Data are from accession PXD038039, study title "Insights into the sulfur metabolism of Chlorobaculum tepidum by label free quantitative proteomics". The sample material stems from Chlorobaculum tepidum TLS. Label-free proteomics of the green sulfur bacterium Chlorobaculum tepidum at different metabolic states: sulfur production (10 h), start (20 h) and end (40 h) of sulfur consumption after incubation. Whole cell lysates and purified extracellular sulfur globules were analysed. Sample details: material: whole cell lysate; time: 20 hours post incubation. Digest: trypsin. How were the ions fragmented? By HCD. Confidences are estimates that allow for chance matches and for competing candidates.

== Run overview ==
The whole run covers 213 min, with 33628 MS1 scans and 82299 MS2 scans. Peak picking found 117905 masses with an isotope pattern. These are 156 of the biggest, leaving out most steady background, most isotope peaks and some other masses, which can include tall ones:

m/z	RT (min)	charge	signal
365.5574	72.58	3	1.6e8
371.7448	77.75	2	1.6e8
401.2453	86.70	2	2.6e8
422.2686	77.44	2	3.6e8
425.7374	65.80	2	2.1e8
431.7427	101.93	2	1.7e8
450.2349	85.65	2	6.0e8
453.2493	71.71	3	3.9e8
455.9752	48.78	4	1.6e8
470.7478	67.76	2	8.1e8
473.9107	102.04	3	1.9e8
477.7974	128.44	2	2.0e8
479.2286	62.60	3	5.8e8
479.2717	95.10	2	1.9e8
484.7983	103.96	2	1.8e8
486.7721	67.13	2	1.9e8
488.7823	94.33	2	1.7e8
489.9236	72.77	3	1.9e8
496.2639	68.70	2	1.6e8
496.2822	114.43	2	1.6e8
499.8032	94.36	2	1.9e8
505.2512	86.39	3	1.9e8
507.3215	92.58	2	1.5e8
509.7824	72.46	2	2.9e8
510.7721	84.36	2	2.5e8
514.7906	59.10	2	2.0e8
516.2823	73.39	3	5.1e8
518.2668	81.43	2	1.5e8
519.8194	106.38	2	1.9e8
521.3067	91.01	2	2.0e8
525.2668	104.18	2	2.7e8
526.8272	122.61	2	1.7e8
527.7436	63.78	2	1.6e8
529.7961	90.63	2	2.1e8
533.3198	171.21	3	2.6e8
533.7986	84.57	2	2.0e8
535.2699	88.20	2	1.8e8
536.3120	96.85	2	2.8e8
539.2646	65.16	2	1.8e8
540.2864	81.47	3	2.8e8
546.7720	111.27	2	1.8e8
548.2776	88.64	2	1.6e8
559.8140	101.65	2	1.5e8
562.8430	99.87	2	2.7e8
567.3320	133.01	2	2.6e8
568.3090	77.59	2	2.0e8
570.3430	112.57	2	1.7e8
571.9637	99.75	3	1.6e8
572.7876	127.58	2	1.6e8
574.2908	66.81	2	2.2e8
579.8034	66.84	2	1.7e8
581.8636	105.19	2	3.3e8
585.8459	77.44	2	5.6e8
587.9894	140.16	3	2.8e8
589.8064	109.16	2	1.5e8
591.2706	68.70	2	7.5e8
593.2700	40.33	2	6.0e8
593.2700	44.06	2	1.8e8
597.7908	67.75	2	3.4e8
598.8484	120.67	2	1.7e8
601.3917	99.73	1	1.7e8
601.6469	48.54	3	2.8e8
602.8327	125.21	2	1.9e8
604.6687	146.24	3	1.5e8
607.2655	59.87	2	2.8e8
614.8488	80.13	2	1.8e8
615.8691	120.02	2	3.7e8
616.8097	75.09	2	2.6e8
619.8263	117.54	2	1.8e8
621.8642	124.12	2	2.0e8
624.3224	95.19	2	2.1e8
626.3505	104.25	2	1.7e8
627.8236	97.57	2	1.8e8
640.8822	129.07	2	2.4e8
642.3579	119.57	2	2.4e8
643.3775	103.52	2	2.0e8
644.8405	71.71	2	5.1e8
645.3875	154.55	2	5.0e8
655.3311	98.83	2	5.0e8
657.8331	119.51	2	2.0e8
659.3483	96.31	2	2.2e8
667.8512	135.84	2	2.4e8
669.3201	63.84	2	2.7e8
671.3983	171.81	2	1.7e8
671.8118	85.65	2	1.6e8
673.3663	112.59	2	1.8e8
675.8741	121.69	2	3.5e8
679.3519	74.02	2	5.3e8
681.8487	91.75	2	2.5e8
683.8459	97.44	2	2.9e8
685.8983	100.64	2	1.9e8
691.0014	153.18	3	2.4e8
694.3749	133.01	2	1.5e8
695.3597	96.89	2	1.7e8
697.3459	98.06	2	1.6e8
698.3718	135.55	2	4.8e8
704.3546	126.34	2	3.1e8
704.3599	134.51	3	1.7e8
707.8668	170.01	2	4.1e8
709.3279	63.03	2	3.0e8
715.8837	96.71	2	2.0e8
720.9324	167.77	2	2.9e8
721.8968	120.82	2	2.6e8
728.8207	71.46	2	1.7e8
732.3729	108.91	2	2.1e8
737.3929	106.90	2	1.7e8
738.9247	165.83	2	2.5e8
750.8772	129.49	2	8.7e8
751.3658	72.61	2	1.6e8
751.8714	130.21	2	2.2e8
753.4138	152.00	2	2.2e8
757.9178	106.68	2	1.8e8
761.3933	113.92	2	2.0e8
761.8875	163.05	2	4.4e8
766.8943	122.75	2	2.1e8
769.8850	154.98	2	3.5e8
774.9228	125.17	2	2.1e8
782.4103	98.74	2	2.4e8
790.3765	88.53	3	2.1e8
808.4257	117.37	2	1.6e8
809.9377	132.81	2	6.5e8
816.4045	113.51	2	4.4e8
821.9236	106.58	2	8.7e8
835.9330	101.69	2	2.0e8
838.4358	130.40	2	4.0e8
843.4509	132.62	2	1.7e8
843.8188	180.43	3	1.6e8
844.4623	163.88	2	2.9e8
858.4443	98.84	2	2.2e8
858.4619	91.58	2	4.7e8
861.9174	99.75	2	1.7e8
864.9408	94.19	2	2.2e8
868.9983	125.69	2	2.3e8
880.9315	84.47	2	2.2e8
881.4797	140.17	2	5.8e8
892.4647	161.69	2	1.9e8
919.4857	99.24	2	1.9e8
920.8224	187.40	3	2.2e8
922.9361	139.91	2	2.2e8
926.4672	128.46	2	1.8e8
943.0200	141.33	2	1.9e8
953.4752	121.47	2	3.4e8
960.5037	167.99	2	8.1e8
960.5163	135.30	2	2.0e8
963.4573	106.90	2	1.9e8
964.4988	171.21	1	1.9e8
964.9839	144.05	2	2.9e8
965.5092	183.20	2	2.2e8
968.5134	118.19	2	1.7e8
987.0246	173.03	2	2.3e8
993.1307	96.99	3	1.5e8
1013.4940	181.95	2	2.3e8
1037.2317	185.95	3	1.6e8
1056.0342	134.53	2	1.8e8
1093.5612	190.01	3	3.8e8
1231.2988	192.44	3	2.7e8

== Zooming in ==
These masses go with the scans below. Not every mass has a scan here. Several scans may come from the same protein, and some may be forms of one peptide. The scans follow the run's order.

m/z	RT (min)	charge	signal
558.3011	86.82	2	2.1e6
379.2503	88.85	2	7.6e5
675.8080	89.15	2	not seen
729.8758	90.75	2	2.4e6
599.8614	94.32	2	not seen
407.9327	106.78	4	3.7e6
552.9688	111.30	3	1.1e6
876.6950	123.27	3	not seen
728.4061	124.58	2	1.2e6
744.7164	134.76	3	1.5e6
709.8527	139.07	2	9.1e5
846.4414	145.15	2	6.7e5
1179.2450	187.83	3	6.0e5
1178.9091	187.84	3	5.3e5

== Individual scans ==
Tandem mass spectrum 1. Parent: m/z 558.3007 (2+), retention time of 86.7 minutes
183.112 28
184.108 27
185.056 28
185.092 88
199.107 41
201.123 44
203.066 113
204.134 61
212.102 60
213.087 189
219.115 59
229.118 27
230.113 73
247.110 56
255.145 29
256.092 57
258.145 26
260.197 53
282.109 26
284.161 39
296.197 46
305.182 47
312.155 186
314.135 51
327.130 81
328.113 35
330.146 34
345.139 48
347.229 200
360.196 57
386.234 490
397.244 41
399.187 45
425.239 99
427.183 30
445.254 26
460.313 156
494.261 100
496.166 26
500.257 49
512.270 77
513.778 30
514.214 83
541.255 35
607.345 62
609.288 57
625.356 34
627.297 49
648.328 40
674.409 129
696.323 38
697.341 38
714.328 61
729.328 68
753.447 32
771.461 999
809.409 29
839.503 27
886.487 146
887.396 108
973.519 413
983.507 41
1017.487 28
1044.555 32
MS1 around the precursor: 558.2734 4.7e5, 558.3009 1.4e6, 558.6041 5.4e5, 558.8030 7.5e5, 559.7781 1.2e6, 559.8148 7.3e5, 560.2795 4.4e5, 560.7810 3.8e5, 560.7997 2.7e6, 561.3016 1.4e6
Candidates, best first:
  AASDPDVLSIK | 0.99
From: Polyphosphate kinase 1 (ppk1, P58991)
Fragment matches: 771.46 -> y7+, 386.23 -> y7++, 973.52 -> y9+, 347.23 -> y3+, 213.09 -> internal DP, 312.16 -> internal PDV, 460.31 -> y4+, 886.49 -> y8+, 674.41 -> y6+, 203.07 -> internal SD, 425.24 -> internal PDVL, 185.09 -> internal DP-CO, 327.13 -> b4-H2O+, 512.27 -> internal PDVLS, 230.11 -> b3+, 212.10 -> b3-H2O+, 260.20 -> y2+, 345.14 -> b4+, 201.12 -> internal LS, 328.11 -> internal DPD, 625.36 -> internal PDVLSI, 753.45 -> y7-H2O+, 1044.56 -> y10+, 427.18 -> internal DPDV, 513.78 -> y10-H2O++, 183.11 -> internal LS-H2O, 185.06 -> internal SD-H2O

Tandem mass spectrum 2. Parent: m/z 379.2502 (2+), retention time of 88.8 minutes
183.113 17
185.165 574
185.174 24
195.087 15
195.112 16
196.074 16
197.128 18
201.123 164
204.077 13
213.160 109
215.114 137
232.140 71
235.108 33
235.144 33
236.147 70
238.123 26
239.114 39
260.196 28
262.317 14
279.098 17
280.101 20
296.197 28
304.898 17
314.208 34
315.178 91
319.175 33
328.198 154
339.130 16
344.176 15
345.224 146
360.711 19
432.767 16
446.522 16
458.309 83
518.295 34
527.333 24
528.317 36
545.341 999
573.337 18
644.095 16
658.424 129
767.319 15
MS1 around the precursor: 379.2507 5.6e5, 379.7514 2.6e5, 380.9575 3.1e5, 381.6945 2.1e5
Candidates, best first:
  VISIIGR | 0.99
From: Polyphosphate kinase 1 (ppk1, P58991)
Fragment matches: 545.34 -> y5+, 185.17 -> a2+, 201.12 -> internal IS, 328.20 -> y3-NH3+, 345.22 -> y3+, 215.11 -> y2-NH3+, 658.42 -> y6+, 213.16 -> b2+, 458.31 -> y4+, 232.14 -> y2+, 528.32 -> y5-NH3+, 314.21 -> internal ISI, 296.20 -> internal ISI-H2O, 527.33 -> y5-H2O+, 183.11 -> internal IS-H2O

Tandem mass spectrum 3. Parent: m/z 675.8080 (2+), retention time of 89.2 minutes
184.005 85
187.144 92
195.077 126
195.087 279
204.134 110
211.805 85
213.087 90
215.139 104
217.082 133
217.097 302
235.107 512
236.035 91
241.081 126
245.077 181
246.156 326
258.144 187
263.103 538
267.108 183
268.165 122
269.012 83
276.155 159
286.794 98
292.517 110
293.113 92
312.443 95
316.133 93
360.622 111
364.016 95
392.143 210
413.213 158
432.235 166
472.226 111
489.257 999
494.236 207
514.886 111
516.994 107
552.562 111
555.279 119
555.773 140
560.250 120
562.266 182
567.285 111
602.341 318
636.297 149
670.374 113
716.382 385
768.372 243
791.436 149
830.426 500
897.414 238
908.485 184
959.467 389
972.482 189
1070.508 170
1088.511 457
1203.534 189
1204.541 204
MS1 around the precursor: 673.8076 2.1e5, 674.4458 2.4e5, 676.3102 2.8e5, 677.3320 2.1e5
Candidates, best first:
  FDEENNIGWAR | 0.99
From: Polyphosphate kinase 1 (ppk1, P58991)
Fragment matches: 489.26 -> y4+, 263.10 -> b2+, 235.11 -> a2+, 830.43 -> y7+, 1088.51 -> y9+, 959.47 -> y8+, 716.38 -> y6+, 246.16 -> y2+, 602.34 -> y5+, 392.14 -> b3+, 1204.54 -> y10+ M+1, 1203.53 -> y10+, 245.08 -> internal DE, 1070.51 -> y9-H2O+, 432.24 -> y3+, 217.08 -> internal DE-CO, 472.23 -> y4-NH3+

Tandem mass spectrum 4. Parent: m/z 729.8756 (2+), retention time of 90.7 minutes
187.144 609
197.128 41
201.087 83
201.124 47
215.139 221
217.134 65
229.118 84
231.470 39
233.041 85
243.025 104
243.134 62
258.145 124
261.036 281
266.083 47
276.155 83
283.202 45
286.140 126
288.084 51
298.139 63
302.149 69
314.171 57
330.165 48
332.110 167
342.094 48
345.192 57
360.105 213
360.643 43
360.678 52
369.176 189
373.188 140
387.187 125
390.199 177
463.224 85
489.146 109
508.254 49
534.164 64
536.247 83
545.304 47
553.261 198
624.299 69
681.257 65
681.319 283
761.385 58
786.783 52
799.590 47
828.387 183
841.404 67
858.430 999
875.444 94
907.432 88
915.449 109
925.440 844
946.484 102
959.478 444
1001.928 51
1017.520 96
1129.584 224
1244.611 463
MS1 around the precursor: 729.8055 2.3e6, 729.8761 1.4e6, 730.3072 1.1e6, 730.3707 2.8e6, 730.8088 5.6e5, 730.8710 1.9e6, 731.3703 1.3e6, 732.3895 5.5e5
Candidates, best first:
  TIDGLTPSEQLER | 0.99
From: Polyphosphate kinase 1 (ppk1, P58991)
Fragment matches: 858.43 -> y7+, 187.14 -> a2+, 1244.61 -> y11+, 959.48 -> y8+, 1129.58 -> y10+, 215.14 -> b2+, 369.18 -> b4-H2O+, 286.14 -> internal IDG, 387.19 -> b4+, 229.12 -> internal ID, 841.40 -> y7-NH3+, 243.13 -> internal LE, 761.39 -> y6+, 330.17 -> b3+, 201.12 -> internal ID-CO, 545.30 -> y4+, 197.13 -> b2-H2O+
Probably mixed in: AELEAAGLSGGDLEK/2 at m/z 730.37, with 201.09 -> b2+, 276.16 -> y2+, 314.17 -> b3+, 875.44 -> y9+, 946.48 -> y10+, 1017.52 -> y11+

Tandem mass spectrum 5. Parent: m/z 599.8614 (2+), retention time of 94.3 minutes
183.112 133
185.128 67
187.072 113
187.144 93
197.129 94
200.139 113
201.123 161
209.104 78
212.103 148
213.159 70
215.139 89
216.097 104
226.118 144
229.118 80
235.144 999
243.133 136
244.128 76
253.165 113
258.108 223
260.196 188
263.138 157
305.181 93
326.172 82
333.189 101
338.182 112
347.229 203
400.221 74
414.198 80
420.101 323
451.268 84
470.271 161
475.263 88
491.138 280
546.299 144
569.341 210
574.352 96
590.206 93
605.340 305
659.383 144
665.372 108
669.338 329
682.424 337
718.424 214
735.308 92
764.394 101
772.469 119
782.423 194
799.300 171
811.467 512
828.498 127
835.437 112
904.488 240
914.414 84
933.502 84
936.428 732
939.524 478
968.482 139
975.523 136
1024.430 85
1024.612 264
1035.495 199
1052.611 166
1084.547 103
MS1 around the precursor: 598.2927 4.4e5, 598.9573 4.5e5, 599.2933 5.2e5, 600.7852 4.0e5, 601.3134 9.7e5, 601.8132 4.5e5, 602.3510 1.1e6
Candidates, best first:
  IRAEVIEQLK | 0.99
From: Polyphosphate kinase 1 (ppk1, P58991)
Fragment matches: 811.47 -> b7+, 939.52 -> b8+, 682.42 -> b6+, 1024.61 -> a9+, 569.34 -> b5+, 260.20 -> y2+, 1052.61 -> b9+, 470.27 -> b4+, 253.17 -> b2-NH3+
Probably mixed in: HAGEEM[+15.9949]QPGALLAAAGTR/3 at m/z 599.30, with 209.10 -> b2+, 333.19 -> y3+, 475.26 -> y5+, 546.30 -> y6+, 659.38 -> y7+, 772.47 -> y8+, 799.30 -> b7+

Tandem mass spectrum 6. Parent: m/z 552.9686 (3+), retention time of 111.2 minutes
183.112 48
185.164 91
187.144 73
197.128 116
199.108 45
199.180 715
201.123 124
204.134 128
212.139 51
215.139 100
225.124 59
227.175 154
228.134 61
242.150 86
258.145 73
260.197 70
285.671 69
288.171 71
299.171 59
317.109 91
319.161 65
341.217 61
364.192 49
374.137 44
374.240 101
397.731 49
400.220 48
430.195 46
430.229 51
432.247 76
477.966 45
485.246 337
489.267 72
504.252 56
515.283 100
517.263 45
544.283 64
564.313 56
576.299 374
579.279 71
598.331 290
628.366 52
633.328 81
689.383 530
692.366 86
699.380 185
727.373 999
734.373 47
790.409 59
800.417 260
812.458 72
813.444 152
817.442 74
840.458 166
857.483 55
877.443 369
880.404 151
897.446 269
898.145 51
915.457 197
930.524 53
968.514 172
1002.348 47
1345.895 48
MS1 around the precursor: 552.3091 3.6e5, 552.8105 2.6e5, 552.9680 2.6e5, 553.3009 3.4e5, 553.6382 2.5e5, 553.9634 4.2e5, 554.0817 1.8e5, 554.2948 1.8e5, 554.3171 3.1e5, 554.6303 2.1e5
Candidates, best first:
  VRNDLELQLSDNLK | 0.99
From: Polyphosphate kinase 1 (ppk1, P58991)
Fragment matches: 727.37 -> b6+, 689.38 -> y6+, 576.30 -> y5+, 485.25 -> b4+, 598.33 -> b5+, 800.42 -> y7-NH3+, 699.38 -> a6+, 968.51 -> b8+, 840.46 -> b7+, 201.12 -> internal LS, 374.24 -> y3+, 317.11 -> internal SDN, 242.15 -> internal LQ, 692.37 -> y12-H2O++, 633.33 -> b11-H2O++, 817.44 -> y7+, 812.46 -> a7+, 489.27 -> y4+, 260.20 -> y2+, 228.13 -> internal NL, 930.52 -> y8+, 364.19 -> b6++, 183.11 -> internal LS-H2O, 400.22 -> y7-H2O++, 430.20 -> internal LSDN

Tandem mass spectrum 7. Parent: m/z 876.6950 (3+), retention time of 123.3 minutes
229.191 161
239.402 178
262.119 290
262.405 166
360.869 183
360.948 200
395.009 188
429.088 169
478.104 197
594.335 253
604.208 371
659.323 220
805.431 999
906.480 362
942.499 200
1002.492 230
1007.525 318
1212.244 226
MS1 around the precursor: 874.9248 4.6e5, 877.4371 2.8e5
Candidates, best first: no peptide assigned

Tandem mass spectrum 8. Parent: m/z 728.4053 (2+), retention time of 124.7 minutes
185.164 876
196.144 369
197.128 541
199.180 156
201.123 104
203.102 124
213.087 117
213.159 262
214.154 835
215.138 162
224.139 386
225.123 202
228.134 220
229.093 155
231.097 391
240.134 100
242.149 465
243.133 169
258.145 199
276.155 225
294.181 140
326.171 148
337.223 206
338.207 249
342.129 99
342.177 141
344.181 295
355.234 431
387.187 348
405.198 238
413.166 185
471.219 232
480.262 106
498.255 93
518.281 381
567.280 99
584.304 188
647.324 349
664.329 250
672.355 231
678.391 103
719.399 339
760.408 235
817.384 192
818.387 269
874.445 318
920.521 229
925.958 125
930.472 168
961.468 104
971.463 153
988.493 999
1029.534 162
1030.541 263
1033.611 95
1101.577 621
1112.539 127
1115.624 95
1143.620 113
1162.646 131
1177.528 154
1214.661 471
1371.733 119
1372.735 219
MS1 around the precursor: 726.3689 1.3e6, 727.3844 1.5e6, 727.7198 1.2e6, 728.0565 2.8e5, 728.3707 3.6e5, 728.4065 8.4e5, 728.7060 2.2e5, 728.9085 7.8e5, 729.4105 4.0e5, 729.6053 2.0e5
Candidates, best first:
  QLLINNLEIEEK | 0.99
From: Polyphosphate kinase 1 (ppk1, P58991)
Fragment matches: 988.49 -> y8+, 214.15 -> a2+, 1101.58 -> y9+, 1214.66 -> y10+, 242.15 -> b2+, 355.23 -> b3+, 224.14 -> b2-H2O+, 518.28 -> y4+, 647.32 -> y5+, 387.19 -> y3-H2O+, 719.40 -> p-H2O++, 874.45 -> y7+, 338.21 -> b3-NH3+, 405.20 -> y3+, 760.41 -> y6+, 471.22 -> internal NNLE, 920.52 -> b8-H2O+, 276.16 -> y2+, 228.13 -> internal IN, 337.22 -> b3-H2O+, 225.12 -> b2-NH3+, 258.15 -> y2-H2O+, 243.13 -> internal LE, 215.14 -> internal LE-CO, 229.09 -> internal NN, 971.46 -> y8-NH3+, 342.18 -> internal INN, 1162.65 -> b10-H2O+, 678.39 -> b6-H2O+, 1033.61 -> b9-H2O+
Probably mixed in: IYGDRPDLVLVEHPDEALK/3 at m/z 727.05, with 672.36 -> y6+, 817.38 -> b7+, 930.47 -> b8+, 1029.53 -> b9+

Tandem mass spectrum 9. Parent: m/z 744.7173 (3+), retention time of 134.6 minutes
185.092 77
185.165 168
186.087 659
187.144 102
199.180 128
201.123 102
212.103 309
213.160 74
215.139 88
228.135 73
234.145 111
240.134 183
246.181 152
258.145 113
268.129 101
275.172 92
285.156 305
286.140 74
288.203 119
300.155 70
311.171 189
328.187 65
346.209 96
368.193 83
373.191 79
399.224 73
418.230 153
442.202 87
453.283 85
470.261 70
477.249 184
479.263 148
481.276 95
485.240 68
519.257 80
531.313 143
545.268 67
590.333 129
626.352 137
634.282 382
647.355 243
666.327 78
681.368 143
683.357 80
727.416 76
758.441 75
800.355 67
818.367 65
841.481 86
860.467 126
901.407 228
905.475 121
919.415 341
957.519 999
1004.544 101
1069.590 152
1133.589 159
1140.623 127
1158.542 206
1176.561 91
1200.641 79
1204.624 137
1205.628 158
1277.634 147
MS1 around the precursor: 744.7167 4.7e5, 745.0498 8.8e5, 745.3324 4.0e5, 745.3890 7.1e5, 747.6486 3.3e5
Candidates, best first: none found
Several fragments fit a peptide of similar m/z: ANVAEVM[+15.9949]NIIGDVK/2 at m/z 744.89, with 186.09 -> b2+, 246.18 -> y2+, 285.16 -> b3+, 418.23 -> y4+, 531.31 -> y5+, 758.44 -> y7+, 905.48 -> y8+, 1004.54 -> y9+, 1133.59 -> y10+, 1204.62 -> y11+

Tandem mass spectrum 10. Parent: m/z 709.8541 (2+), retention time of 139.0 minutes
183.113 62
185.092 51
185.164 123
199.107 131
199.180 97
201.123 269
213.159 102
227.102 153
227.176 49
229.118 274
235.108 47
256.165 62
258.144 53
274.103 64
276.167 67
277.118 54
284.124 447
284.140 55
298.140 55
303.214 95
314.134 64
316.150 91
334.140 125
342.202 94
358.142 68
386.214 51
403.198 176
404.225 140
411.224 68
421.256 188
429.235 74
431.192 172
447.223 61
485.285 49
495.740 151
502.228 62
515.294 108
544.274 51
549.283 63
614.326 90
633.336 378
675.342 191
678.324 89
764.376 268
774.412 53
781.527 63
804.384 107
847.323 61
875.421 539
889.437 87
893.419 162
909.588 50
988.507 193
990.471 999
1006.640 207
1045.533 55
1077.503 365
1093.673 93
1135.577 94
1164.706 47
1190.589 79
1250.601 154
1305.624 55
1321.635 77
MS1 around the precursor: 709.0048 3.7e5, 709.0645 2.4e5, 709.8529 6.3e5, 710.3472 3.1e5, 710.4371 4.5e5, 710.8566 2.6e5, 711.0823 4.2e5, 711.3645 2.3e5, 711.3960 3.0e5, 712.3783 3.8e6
Candidates, best first:
  LDISPEMPDFVR | 0.99
From: Polyphosphate kinase 1 (ppk1, P58991)
Fragment matches: 990.47 -> y8+, 633.34 -> y5+, 1077.50 -> y9+, 229.12 -> b2+, 201.12 -> a2+, 764.38 -> y6+, 421.26 -> y3+, 893.42 -> y7+, 227.10 -> internal PE, 495.74 -> y8++, 404.23 -> y3-NH3+, 199.11 -> internal PE-CO, 342.20 -> b3+, 316.15 -> internal DIS, 1190.59 -> y10+, 429.24 -> b4+, 411.22 -> b4-H2O+, 358.14 -> internal PEM, 314.13 -> internal SPE, 298.14 -> internal DIS-H2O, 1305.62 -> y11+, 185.09 -> internal SP

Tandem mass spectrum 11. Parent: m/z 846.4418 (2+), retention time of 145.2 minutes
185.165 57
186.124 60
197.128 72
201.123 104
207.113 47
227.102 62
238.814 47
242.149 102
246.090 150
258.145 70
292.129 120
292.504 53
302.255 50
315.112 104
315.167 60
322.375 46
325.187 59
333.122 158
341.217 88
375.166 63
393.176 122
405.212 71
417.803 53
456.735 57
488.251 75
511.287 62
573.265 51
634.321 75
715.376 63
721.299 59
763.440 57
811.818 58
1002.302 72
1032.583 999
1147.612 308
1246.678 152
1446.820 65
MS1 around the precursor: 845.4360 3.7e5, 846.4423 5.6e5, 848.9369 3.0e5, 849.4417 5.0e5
Candidates, best first:
  MNSLVDPATIQALYR | 0.90
From: Polyphosphate kinase 1 (ppk1, P58991)
Fragment matches: 1032.58 -> y9+, 1147.61 -> y10+, 333.12 -> b3+, 1246.68 -> y11+, 246.09 -> b2+, 201.12 -> internal SL, 315.11 -> b3-H2O+, 242.15 -> internal IQ, 511.29 -> internal PATIQ, 315.17 -> internal NSL, 763.44 -> y6+

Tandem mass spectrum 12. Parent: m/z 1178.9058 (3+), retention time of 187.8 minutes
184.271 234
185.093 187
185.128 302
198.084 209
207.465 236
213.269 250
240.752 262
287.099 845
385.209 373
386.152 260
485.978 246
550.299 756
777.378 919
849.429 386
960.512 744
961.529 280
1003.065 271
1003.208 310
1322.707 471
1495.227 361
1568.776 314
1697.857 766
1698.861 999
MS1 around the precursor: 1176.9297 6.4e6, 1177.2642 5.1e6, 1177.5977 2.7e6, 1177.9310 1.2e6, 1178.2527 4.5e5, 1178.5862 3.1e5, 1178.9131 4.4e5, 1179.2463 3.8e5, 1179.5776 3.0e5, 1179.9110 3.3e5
Candidates, best first:
  NGDIFSAISSGDLLFYHPYDSFKPVVDFIDR | 0.60
  other | 0.40
From: Polyphosphate kinase 1 (ppk1, P58991), if the peptide is right
Fragment matches: 1698.86 -> y14+ M+1, 287.10 -> b3+, 1697.86 -> y14+, 550.30 -> y4+, 960.51 -> y8+, 1322.71 -> y11+, 849.43 -> y14++

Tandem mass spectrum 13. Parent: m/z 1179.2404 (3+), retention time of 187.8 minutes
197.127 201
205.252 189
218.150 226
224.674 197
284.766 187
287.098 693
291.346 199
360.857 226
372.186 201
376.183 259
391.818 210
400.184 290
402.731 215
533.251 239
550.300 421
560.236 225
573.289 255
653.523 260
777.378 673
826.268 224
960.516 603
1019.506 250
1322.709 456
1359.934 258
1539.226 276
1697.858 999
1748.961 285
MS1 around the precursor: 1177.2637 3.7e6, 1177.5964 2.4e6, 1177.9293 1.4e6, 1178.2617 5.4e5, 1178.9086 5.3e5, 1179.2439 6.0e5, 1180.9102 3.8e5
Candidates, best first:
  NGDIFSAISSGDLLFYHPYDSFKPVVDFIDR picked at isotope +1 | 0.60
  other | 0.40
From: Polyphosphate kinase 1 (ppk1, P58991), if the peptide is right
Fragment matches: 1697.86 -> y14+, 287.10 -> b3+, 960.52 -> y8+, 1322.71 -> y11+, 550.30 -> y4+, 400.18 -> b4+, 372.19 -> a4+

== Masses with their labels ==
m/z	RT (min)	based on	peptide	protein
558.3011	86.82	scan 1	AASDPDVLSIK	ppk1
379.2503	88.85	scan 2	VISIIGR	ppk1
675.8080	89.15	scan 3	FDEENNIGWAR	ppk1
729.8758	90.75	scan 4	TIDGLTPSEQLER	ppk1
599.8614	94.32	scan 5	IRAEVIEQLK	ppk1
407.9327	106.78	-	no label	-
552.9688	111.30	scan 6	VRNDLELQLSDNLK	ppk1
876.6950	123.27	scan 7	no label	-
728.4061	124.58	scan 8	QLLINNLEIEEK	ppk1
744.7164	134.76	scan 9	no label	-
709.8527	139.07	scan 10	LDISPEMPDFVR	ppk1
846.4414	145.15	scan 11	MNSLVDPATIQALYR	ppk1
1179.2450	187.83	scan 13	NGDIFSAISSGDLLFYHPYDSFKPVVDFIDR picked at isotope +1 (uncertain)	ppk1, if the peptide is right
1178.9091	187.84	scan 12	NGDIFSAISSGDLLFYHPYDSFKPVVDFIDR (uncertain)	ppk1, if the peptide is right

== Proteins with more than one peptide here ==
- Scans 1, 2, 3, 4, 5, 6, 8, 10 and 11: 9 peptides of Polyphosphate kinase 1 (ppk1, P58991). These scans cover residues 70-92, 267-290, 362-372, 408-418, 539-553, 584-590 and 639-652 of its 698 residues. Scans 12 and 13 may belong here too.